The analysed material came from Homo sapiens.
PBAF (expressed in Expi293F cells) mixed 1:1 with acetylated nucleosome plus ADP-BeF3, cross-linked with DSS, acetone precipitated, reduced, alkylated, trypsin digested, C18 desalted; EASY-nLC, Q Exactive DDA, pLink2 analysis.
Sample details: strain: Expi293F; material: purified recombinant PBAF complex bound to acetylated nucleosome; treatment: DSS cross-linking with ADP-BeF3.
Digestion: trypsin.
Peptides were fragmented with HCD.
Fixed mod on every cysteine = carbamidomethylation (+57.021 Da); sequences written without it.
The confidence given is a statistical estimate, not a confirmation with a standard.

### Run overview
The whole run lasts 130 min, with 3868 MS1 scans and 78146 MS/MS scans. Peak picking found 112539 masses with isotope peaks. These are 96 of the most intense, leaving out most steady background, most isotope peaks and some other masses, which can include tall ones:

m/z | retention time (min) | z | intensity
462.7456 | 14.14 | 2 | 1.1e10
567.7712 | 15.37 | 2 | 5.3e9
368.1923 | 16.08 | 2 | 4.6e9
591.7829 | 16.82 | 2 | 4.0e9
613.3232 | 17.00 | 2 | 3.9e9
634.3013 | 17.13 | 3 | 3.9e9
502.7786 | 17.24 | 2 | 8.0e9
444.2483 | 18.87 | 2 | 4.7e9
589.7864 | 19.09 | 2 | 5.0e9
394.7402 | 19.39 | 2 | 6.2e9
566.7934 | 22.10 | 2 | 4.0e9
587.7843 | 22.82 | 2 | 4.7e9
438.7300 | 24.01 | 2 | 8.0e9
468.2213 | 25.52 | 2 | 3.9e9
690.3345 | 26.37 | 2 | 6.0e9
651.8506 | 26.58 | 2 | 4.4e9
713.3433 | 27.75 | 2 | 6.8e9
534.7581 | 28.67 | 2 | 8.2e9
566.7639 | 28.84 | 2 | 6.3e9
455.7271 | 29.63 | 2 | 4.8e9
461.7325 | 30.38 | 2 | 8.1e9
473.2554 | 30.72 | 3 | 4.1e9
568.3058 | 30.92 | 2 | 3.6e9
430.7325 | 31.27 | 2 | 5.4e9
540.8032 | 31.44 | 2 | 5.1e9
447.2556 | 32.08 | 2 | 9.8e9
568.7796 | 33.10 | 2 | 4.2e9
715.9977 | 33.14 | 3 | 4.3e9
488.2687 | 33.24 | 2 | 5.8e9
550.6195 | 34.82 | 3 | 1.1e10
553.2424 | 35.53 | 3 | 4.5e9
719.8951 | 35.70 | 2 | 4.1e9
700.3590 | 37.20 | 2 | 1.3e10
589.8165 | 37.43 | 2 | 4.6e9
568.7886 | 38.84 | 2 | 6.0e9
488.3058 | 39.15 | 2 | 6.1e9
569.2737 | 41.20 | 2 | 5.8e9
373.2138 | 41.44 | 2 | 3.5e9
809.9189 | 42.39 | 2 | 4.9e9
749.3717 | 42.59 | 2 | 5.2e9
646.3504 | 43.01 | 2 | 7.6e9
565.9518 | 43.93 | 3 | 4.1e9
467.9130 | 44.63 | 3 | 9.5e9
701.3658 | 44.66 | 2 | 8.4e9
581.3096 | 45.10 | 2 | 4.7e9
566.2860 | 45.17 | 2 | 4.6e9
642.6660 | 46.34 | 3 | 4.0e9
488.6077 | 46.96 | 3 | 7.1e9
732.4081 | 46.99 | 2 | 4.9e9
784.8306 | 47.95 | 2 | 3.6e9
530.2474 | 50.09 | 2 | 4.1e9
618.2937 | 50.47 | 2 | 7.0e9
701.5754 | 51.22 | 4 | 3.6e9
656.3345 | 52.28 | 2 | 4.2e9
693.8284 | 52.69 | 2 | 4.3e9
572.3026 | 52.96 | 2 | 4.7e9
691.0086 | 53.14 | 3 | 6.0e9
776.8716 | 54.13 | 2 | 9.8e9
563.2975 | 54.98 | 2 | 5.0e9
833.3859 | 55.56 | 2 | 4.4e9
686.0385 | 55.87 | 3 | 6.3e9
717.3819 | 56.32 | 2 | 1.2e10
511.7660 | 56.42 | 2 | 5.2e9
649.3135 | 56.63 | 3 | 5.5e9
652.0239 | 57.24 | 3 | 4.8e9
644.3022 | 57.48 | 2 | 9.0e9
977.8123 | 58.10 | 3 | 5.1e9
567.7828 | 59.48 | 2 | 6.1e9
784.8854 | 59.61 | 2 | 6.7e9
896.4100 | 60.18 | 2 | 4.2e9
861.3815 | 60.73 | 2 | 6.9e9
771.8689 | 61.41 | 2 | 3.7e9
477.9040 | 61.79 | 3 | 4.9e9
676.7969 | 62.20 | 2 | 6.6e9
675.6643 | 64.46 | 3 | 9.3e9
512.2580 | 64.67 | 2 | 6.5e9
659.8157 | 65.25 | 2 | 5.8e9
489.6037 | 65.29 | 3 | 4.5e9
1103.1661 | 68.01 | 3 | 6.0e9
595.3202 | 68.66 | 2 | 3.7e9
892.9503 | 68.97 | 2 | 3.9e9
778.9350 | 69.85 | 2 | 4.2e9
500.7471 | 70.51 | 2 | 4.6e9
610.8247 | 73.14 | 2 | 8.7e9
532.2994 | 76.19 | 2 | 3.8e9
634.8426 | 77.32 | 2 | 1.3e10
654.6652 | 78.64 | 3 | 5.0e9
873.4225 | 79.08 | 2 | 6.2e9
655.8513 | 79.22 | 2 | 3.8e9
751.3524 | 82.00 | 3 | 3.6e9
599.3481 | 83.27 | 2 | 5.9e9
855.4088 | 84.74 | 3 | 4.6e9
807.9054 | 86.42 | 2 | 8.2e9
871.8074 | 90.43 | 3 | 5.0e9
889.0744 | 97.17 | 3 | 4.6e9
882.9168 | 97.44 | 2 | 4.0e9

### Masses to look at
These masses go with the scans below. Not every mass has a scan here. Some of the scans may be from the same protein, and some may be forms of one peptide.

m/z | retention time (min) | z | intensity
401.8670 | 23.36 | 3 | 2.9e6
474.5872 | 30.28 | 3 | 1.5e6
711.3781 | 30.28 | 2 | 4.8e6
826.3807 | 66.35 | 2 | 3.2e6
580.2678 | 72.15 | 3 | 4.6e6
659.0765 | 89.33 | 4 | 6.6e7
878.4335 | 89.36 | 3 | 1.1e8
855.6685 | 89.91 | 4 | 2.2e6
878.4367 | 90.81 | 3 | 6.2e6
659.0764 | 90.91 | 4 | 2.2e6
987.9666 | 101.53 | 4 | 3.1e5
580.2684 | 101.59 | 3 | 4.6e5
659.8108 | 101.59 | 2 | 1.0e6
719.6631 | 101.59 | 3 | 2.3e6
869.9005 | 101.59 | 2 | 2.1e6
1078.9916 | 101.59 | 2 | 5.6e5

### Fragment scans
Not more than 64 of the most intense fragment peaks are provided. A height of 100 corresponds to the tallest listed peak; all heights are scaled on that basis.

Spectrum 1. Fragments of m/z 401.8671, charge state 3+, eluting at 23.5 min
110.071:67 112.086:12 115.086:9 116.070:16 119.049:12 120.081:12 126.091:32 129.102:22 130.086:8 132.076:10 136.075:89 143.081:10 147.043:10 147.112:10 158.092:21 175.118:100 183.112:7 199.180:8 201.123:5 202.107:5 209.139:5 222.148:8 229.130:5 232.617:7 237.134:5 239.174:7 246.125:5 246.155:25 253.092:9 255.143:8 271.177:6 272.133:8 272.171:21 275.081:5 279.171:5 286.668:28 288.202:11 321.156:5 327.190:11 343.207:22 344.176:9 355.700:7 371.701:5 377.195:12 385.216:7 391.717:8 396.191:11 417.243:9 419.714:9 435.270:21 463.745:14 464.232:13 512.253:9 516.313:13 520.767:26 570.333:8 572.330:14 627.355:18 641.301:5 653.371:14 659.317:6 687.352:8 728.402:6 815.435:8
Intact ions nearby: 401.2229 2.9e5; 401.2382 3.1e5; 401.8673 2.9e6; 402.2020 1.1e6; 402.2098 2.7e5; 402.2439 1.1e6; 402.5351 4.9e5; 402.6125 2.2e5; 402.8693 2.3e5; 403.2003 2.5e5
Fragment ions: y1 +R = 175.12; y3 +IE = 417.24; y4 +V = 516.31; y5 +H = 653.37; y5++ = 327.19; y7++ +CI = 463.75; y8++ +N = 520.77; y1-NH3 = 158.09; y8-NH3++ = 512.25; prec-NH3+++ = 396.19; int(HV-CO) = 209.14; int(HV) = 237.13; int(NC) = 275.08; imm H = 110.07; imm R-NH3 = 112.09; imm Y = 136.08
Best candidate: YNCIHVIER (0.98)

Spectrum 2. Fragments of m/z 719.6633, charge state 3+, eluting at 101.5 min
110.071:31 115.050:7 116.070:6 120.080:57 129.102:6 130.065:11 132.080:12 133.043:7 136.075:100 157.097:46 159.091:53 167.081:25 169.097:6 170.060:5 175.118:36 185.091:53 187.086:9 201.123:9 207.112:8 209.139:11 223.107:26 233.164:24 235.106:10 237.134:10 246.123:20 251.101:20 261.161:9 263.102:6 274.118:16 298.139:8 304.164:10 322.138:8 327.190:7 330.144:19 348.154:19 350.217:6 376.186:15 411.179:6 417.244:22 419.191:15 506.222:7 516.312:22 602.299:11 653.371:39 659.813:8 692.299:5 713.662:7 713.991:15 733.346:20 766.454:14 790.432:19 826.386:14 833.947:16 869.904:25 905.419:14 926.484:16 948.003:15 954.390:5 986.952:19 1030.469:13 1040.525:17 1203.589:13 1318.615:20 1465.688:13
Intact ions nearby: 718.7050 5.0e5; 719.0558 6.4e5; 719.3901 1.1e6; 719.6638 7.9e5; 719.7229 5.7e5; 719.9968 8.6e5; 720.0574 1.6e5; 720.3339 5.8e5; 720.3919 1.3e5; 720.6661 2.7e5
Compared with scan 1, the neutral mass is about 953.39 Da heavier. Shared peaks include that scan's y1, y3, y4, y5 and y5++.
Fragment ions: y1 +R = 175.12; y2 +E = 304.16; y3 +I = 417.24; y4 +V = 516.31; y5 +H = 653.37; y5++ = 327.19; y6 +I = 766.45; y7 +C = 926.48; y8 +N = 1040.53; y9 +Y = 1203.59; y9++ = 602.30; y10 +D = 1318.62; y10++ = 659.81; y11 +F = 1465.69; y11++ = 733.35; y12++ +W = 826.39; y13++ +S = 869.90; y14++ +A = 905.42; y15++ +Y = 986.95; y16++ +S = 1030.47; b2 +PS = 185.09; b3 +Y = 348.15; b4 +A = 419.19; b5 +S = 506.22; b6 +W = 692.30; b8 +FD = 954.39; b2-H2O = 167.08; b3-H2O = 330.14; a2 = 157.10; prec-H2O+++ = 713.66; prec-NH3+++ = 713.99; int(YA-CO) = 207.11; int(HV-CO) = 209.14; int(SY-CO) = 223.11; int(YA) = 235.11; int(HV) = 237.13; int(SW-CO) = 246.12; int(SY) = 251.10; int(FD) = 263.10; int(SW) = 274.12; int(SYA) = 322.14; int(IHV) = 350.22; int(CIH) = 411.18; imm H = 110.07; imm F = 120.08; imm C(cam) = 133.04; imm Y = 136.08; imm W = 159.09
Best candidate: PSYASWFDYNCIHVIER (0.99)

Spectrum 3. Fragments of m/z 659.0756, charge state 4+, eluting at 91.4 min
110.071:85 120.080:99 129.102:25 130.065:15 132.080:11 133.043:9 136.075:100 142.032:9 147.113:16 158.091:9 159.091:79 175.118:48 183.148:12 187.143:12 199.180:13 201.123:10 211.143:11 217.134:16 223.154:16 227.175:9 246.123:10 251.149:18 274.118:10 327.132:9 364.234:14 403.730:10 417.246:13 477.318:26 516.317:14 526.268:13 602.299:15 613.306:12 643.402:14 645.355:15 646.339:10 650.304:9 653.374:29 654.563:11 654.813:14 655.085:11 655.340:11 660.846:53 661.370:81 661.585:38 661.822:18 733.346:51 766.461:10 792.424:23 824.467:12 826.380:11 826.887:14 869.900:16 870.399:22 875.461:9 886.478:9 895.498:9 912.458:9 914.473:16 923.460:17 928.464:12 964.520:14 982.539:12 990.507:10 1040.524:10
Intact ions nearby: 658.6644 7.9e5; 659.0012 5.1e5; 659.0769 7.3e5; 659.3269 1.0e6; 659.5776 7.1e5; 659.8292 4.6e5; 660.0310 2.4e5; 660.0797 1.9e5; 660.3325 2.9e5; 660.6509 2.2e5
Relative to scan 2, this peptide measures about 476.31 Da heavier. The peaks in common include scan 2's y4, y5, y6, y8, y9++, y11++, y12++ and y13++. Moved by the same mass: scan 2's b3 to 824.47 (b7 here), b4 to 895.50 (b8 here), b5 to 982.54 (b9 here).
Fragment ions: y1 +R = 175.12; y3 +IE = 417.25; y4 +V = 516.32; y5 +H = 653.37; y6 +I = 766.46; y8 +NC = 1040.52; y9++ +Y = 602.30; y11++ +FD = 733.35; y12++ +W = 826.38; y13++ +S = 869.90; b2 +HI = 251.15; b3 +I = 364.23; b4 +I = 477.32; b7 +PSY = 824.47; b8 +A = 895.50; b9 +S = 982.54; y1-NH3 = 158.09; b6-H2O = 643.40; b7-H2O++ = 403.73; b9-H2O = 964.52; a2 = 223.15; prec-NH3++++ = 654.81; int(IP-CO) = 183.15; int(II-CO) = 199.18; int(IP) = 211.14; int(II) = 227.18; int(SW-CO) = 246.12; int(SW) = 274.12; imm H = 110.07; imm F = 120.08; imm C(cam) = 133.04; imm Y = 136.08; imm W = 159.09; y12++ 13C = 826.89; y13++ 13C = 870.40
Best candidate: HIIIPSYASWFDYNCIHVIER (0.99)

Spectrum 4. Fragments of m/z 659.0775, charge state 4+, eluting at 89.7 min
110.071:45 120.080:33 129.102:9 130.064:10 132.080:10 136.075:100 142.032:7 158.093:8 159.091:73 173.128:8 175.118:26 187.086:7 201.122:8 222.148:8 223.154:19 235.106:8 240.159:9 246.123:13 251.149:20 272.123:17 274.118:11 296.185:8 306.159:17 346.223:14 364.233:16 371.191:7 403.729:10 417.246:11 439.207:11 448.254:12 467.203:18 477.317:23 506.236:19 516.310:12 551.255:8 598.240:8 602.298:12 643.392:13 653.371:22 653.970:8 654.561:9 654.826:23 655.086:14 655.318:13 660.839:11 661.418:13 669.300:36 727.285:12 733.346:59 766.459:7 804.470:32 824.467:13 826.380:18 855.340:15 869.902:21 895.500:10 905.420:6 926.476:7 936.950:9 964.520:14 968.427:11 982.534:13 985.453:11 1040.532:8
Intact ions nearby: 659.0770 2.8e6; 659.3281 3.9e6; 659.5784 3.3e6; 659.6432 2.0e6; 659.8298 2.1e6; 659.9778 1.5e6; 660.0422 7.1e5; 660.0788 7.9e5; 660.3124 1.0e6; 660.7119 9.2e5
The same precursor as scan 3, but 2 min earlier. The peaks in common include scan 3's y4, y5, y6, y8, y9++, y11++, y12++ and y13++.
Fragment ions: y1 +R = 175.12; y3 +IE = 417.25; y4 +V = 516.31; y5 +H = 653.37; y6 +I = 766.46; y7 +C = 926.48; y8 +N = 1040.53; y9++ +Y = 602.30; y11++ +FD = 733.35; y12++ +W = 826.38; y12+++ = 551.26; y13++ +S = 869.90; y14++ +A = 905.42; b2 +HI = 251.15; b3 +I = 364.23; b4 +I = 477.32; b7 +PSY = 824.47; b8 +A = 895.50; b8++ = 448.25; b9 +S = 982.53; y1-NH3 = 158.09; b3-H2O = 346.22; b6-H2O = 643.39; b7-H2O++ = 403.73; b9-H2O = 964.52; a2 = 223.15; prec-NH3++++ = 654.83; int(YA) = 235.11; int(SW-CO) = 246.12; int(SW) = 274.12; imm H = 110.07; imm F = 120.08; imm Y = 136.08; imm W = 159.09
Best candidate: HIIIPSYASWFDYNCIHVIER (0.99)

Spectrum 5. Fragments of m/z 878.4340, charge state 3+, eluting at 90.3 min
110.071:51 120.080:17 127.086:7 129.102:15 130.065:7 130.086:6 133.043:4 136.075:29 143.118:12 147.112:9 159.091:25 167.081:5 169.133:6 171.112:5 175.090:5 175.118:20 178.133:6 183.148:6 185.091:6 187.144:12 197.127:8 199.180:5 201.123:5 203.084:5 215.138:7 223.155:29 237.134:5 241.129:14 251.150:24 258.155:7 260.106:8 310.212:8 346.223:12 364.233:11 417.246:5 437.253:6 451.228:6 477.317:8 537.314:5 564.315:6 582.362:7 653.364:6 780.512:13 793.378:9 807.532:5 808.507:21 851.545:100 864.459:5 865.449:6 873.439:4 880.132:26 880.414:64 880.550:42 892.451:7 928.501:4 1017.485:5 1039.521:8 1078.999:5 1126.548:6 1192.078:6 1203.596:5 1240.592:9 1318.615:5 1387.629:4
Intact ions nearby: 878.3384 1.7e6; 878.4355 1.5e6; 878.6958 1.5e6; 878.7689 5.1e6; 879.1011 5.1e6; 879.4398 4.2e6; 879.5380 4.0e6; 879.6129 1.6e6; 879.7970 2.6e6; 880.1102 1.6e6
Same neutral mass as scan 4, at another charge. Recurring here: scan 4's b2, b3, b4, y1 and y3.
Fragment ions: y1 +R = 175.12; y3 +IE = 417.25; y9 = 1203.60; y10 +D = 1318.62; y17++ = 1079.00; y19++ +II = 1192.08; b2 +HI = 251.15; b3 +I = 364.23; b4 +I = 477.32; b3-H2O = 346.22; a2 = 223.16; imm H = 110.07; imm F = 120.08; imm C(cam) = 133.04; imm Y = 136.08; imm W = 159.09
Best candidate: HIIIPSYASWFDYNCIHVIER (0.90)

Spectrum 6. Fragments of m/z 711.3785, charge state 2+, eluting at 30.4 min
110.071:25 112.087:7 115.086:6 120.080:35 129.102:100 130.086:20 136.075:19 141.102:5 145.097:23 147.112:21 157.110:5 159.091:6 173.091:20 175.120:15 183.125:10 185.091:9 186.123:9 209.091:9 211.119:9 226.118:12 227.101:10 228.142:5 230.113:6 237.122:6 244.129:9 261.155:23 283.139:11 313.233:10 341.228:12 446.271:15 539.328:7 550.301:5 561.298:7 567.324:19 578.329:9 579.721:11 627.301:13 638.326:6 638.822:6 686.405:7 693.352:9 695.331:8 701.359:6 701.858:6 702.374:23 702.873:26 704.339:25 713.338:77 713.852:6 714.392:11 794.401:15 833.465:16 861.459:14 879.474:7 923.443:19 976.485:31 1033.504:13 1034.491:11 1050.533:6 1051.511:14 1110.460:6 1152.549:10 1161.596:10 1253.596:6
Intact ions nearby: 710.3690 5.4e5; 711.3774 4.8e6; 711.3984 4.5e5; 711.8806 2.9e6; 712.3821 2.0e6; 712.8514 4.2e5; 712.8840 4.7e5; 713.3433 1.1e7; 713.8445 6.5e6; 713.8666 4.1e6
Fragment ions: y1 +K = 147.11; y2 +N = 261.16; y4 +GK = 446.27; y5 +N[Deamidated] = 561.30; b2 +RA = 228.14; b3 +L = 341.23; b5 +PE = 567.32; b6 +F = 714.39; b7 +F = 861.46; b8 +N[Deamidated] = 976.49; b9 +G = 1033.50; b10 +K = 1161.60; b11++ +N = 638.33; y1-H2O = 129.10; y1-NH3 = 130.09; y2-NH3 = 244.13; b2-NH3 = 211.12; b5-NH3 = 550.30; a3 = 313.23; a5 = 539.33; a7 = 833.47; prec-H2O++ = 702.37; imm R-NH3 = 112.09; imm F = 120.08; b11++ 13C = 638.82; prec-H2O++ 13C = 702.87
Best candidate: RALPEFFN[Deamidated]GKNK (0.99)

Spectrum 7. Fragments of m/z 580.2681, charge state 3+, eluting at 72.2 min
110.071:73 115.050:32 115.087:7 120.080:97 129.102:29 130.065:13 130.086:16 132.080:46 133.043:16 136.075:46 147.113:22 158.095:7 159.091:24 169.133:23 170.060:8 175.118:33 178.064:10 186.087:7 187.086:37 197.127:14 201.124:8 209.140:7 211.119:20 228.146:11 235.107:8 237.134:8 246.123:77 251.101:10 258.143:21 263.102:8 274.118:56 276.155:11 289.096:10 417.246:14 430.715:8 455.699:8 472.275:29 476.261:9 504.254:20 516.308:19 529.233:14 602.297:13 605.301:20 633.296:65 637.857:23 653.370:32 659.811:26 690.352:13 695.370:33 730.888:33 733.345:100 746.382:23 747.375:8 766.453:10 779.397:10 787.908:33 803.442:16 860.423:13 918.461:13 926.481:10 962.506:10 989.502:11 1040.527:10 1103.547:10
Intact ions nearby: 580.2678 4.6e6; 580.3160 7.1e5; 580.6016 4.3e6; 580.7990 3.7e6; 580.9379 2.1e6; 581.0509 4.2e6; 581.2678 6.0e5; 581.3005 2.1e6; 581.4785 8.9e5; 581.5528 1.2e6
Compared with scan 2, the neutral mass is about 418.19 Da lighter. The peaks in common include that scan's y4, y5, y6, y7, y8, y9++, y10++ and y11++. Shifted by that mass: that scan's b6 to 274.12 (b2 here).
Fragment ions: y1 +R = 175.12; y3 +IE = 417.25; y4 +V = 516.31; y5 +H = 653.37; y6 +I = 766.45; y7 +C = 926.48; y8 +N = 1040.53; y9++ +Y = 602.30; y10++ +D = 659.81; y11++ +F = 733.35; b2 +SW = 274.12; a2 = 246.12; int(HV-CO) = 209.14; int(FD-CO) = 235.11; int(HV) = 237.13; int(FD) = 263.10; imm H = 110.07; imm F = 120.08; imm C(cam) = 133.04; imm Y = 136.08; imm W = 159.09
Best candidate: SWFDYNCIHVIER (0.99)

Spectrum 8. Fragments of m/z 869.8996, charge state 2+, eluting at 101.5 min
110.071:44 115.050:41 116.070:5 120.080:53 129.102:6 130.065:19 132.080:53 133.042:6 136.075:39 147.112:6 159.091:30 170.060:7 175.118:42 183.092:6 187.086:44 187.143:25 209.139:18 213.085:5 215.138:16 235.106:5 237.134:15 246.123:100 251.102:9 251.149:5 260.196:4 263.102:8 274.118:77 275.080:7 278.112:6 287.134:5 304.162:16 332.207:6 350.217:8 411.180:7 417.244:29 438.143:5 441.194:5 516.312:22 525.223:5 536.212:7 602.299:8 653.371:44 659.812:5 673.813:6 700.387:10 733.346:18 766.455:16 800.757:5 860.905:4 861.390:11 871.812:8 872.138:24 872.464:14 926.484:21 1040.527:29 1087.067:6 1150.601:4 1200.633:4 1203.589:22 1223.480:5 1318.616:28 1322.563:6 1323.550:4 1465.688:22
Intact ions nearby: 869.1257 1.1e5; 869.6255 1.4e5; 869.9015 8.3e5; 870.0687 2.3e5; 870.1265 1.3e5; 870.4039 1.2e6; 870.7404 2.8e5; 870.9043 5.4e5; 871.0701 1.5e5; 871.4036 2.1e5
The same neutral mass as scan 7, in a different charge state, but 29 min later. The peaks in common include scan 7's y4, y5, y6, y7, y8, y9++, y10++ and y11++.
Fragment ions: y1 +R = 175.12; y2 +E = 304.16; y3 +I = 417.24; y4 +V = 516.31; y5 +H = 653.37; y6 +I = 766.46; y7 +C = 926.48; y8 +N = 1040.53; y9 +Y = 1203.59; y9++ = 602.30; y10 +D = 1318.62; y10++ = 659.81; y11 +F = 1465.69; y11++ = 733.35; b2 +SW = 274.12; b4 +FD = 536.21; b9 = 1223.48; b10 +V = 1322.56; y2-NH3 = 287.13; a2 = 246.12; prec-NH3++ = 861.39; int(HV-CO) = 209.14; int(FD-CO) = 235.11; int(HV) = 237.13; int(IH) = 251.15; int(FD) = 263.10; int(NC) = 275.08; int(YN) = 278.11; int(IHV) = 350.22; int(CIH) = 411.18; int(YNC) = 438.14; int(NCIH) = 525.22; imm H = 110.07; imm F = 120.08; imm C(cam) = 133.04; imm Y = 136.08; imm W = 159.09
Best candidate: SWFDYNCIHVIER (0.99)

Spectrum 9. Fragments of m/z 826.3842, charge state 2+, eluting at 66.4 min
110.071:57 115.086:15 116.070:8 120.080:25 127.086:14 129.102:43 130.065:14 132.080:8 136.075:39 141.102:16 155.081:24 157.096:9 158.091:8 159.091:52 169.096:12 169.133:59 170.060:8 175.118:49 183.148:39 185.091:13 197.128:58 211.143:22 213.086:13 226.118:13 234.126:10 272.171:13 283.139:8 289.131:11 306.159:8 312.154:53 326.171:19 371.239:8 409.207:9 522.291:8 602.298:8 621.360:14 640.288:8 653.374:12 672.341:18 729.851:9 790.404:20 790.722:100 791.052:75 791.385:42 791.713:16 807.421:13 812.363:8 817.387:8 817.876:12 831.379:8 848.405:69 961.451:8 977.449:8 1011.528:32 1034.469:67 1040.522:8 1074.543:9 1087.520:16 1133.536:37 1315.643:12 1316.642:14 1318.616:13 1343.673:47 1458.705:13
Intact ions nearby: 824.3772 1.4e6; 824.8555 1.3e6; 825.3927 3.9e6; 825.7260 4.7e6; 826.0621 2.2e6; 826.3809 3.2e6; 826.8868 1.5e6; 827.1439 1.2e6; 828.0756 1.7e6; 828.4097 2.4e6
Against scan 7, the neutral mass is about 87.03 Da lighter. The peaks in common include scan 7's y1, y5, y8 and y9++.
Fragment ions: y1 +R = 175.12; y5 = 653.37; y8 +NCI = 1040.52; y9++ +Y = 602.30; y10 +D = 1318.62; y1-NH3 = 158.09; a2 = 306.16; prec-H2O++ = 817.39; prec-NH3++ = 817.88; imm H = 110.07; imm F = 120.08; imm Y = 136.08; imm W = 159.09
Best candidate: WFDYNCIHVIER (0.75); alternatively other (0.25)

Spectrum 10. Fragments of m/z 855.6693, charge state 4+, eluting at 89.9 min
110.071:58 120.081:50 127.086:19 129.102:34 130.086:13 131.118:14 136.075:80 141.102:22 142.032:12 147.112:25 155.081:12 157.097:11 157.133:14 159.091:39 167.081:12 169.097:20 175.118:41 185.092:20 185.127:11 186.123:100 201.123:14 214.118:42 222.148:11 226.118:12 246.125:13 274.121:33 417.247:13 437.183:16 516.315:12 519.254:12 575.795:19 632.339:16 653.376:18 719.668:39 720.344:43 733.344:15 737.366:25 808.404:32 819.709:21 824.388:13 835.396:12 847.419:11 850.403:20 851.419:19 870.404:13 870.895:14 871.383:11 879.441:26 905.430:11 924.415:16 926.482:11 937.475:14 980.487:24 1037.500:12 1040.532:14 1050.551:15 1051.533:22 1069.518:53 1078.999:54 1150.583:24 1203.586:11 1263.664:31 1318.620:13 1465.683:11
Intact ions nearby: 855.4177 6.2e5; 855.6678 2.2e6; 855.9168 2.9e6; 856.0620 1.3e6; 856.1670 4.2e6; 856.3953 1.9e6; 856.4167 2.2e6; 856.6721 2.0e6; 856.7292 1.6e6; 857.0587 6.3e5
Relative to scan 4, the neutral mass is about 786.37 Da heavier. Shared peaks include that scan's y1, y3, y4, y5, y7, y8, y11++ and y14++. Moved by the same mass: that scan's b2 to 1037.50 (b9 here), b3 to 1150.58 (b10 here), b4 to 1263.66 (b11 here).
Fragment ions: y1 +R = 175.12; y3 +IE = 417.25; y4 +V = 516.32; y5 +H = 653.38; y7 +CI = 926.48; y8 +N = 1040.53; y9 +Y = 1203.59; y10 +D = 1318.62; y11 +F = 1465.68; y11++ = 733.34; y14++ +ASW = 905.43; y17++ +PSY = 1079.00; y17+++ = 719.67; y26+++ = 1069.52; b2 +NV = 214.12; b8 = 924.42; b9 +I = 1037.50; b9++ = 519.25; b10 +I = 1150.58; b10++ = 575.80; b11 +I = 1263.66; b11++ = 632.34; b18++ = 1051.53; a2 = 186.12; prec-NH3++++ = 851.42; int(PS-CO) = 157.10; int(PS-H2O) = 167.08; int(PS) = 185.09; int(VT) = 201.12; int(CI-CO) = 246.13; int(CI) = 274.12; imm H = 110.07; imm F = 120.08; imm Y = 136.08; imm W = 159.09
Best candidate: NVTEQTNHIIIPSYASWFDYNCIHVIER (0.90)

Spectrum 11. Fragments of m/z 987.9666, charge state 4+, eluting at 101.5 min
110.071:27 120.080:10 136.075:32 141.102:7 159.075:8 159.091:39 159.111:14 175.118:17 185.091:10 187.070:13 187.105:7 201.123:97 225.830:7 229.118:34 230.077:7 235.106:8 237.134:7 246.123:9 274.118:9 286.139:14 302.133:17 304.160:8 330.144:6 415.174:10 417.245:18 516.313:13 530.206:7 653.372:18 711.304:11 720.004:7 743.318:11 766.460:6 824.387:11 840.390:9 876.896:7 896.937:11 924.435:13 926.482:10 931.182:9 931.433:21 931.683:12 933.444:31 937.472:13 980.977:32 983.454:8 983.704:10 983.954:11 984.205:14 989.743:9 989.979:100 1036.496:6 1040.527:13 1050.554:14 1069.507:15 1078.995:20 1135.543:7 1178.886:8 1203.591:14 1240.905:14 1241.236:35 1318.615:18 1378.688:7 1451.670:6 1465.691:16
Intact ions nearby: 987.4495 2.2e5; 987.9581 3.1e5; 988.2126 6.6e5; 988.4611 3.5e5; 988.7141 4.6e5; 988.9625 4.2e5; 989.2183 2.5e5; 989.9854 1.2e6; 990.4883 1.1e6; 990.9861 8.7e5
Against scan 10, the neutral mass is about 529.19 Da heavier. Shared peaks include scan 10's y5, y7, y8, y9, y10, y11, y17++ and y26+++. Shifted by that mass, divided by the ion's charge: scan 10's b2 to 743.32 (b7 here), b10++ to 840.39 (b15++ here), b11++ to 896.94 (b16++ here).
Fragment ions: y1 +R = 175.12; y2 +E = 304.16; y3 +I = 417.25; y4 +V = 516.31; y5 +H = 653.37; y6 +I = 766.46; y7 +C = 926.48; y8 +N = 1040.53; y9 +Y = 1203.59; y10 +D = 1318.62; y11 +F = 1465.69; y17++ = 1079.00; y18++ +I = 1135.54; y26+++ = 1069.51; y29+++ +DNV = 1178.89; y31+++ +GE = 1240.91; b2 +DL = 229.12; b3 +G = 286.14; b5 +ED = 530.21; b7 +NV = 743.32; b15++ = 840.39; b16++ +I = 896.94; a2 = 201.12; prec-H2O++++ = 983.45; prec-NH3++++ = 983.70; int(AS) = 159.08; int(PS) = 185.09; int(GE) = 187.07; int(DN) = 230.08; int(YA) = 235.11; int(HV) = 237.13; int(SW-CO) = 246.12; int(SW) = 274.12; imm H = 110.07; imm F = 120.08; imm Y = 136.08; imm W = 159.09; prec-NH3++++ 13C = 983.95; prec-NH3++++ 13C2 = 984.21; y31+++ 13C = 1241.24
Best candidate: DLGEDNVTEQTNHIIIPSYASWFDYNCIHVIER (0.99)

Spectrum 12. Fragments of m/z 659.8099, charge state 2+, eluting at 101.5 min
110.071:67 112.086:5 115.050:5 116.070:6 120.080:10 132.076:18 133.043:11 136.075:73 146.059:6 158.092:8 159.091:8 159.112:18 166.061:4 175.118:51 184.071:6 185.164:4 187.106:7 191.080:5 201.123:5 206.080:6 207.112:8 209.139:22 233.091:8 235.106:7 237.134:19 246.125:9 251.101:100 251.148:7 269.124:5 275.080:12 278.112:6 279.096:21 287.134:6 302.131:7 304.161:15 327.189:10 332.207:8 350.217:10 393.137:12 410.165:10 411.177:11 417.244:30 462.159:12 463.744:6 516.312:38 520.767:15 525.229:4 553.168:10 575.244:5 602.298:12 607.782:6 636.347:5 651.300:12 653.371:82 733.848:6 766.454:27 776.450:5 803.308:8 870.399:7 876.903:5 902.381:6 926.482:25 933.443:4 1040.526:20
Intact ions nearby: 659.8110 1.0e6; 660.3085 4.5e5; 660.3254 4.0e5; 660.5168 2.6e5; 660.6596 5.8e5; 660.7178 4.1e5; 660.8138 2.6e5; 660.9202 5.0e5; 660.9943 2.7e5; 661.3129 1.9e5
Against scan 1, this peptide measures about 115.03 Da heavier. The peaks in common include that scan's y1, y3, y4, y5, y5++, y7++ and y8++.
Fragment ions: y1 +R = 175.12; y2 +E = 304.16; y3 +I = 417.24; y4 +V = 516.31; y5 +H = 653.37; y5++ = 327.19; y6 +I = 766.45; y7 +C = 926.48; y7++ = 463.74; y8 +N = 1040.53; y8++ = 520.77; y9++ +Y = 602.30; b2 +DY = 279.10; b3 +N = 393.14; b4 +C = 553.17; b6 +IH = 803.31; b7 +V = 902.38; y1-NH3 = 158.09; y2-NH3 = 287.13; y5-NH3 = 636.35; a2 = 251.10; prec-NH3++ = 651.30; int(HV-CO) = 209.14; int(HV) = 237.13; int(IH) = 251.15; int(NC) = 275.08; int(YN) = 278.11; int(IHV) = 350.22; int(CIH) = 411.18; imm H = 110.07; imm R-NH3 = 112.09; imm C(cam) = 133.04; imm Y = 136.08
Best candidate: DYNCIHVIER (0.99)

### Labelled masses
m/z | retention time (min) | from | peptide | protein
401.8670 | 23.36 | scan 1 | YNCIHVIER | SMARCC1
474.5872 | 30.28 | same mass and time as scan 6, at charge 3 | RALPEFFN[Deamidated]GKNK | SMARCC1 (or a close relative)
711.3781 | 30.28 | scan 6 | RALPEFFN[Deamidated]GKNK | SMARCC1 (or a close relative)
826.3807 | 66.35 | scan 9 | WFDYNCIHVIER (uncertain) | SMARCC1, if the peptide is right
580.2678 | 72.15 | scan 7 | SWFDYNCIHVIER | SMARCC1
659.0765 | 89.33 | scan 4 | HIIIPSYASWFDYNCIHVIER | SMARCC1
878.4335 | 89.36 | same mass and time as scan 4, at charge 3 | HIIIPSYASWFDYNCIHVIER | SMARCC1
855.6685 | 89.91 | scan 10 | NVTEQTNHIIIPSYASWFDYNCIHVIER | SMARCC1
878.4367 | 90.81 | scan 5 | HIIIPSYASWFDYNCIHVIER | SMARCC1
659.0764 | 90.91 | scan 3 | HIIIPSYASWFDYNCIHVIER | SMARCC1
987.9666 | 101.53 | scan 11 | DLGEDNVTEQTNHIIIPSYASWFDYNCIHVIER | SMARCC1
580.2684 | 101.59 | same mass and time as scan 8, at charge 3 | SWFDYNCIHVIER | SMARCC1
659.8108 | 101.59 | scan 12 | DYNCIHVIER | SMARCC1
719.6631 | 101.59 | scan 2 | PSYASWFDYNCIHVIER | SMARCC1
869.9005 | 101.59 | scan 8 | SWFDYNCIHVIER | SMARCC1
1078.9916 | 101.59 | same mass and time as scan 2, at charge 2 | PSYASWFDYNCIHVIER | SMARCC1

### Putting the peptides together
- Scans 1, 2, 3, 4, 5, 6, 7, 8, 10, 11 and 12: 8 peptides of SWI/SNF complex subunit SMARCC1 (SMARCC1, Q92922). These scans cover residues 436-480 of its 1105 residues. 1 of the peptides could also come from a close relative. Scan 9 may belong here too.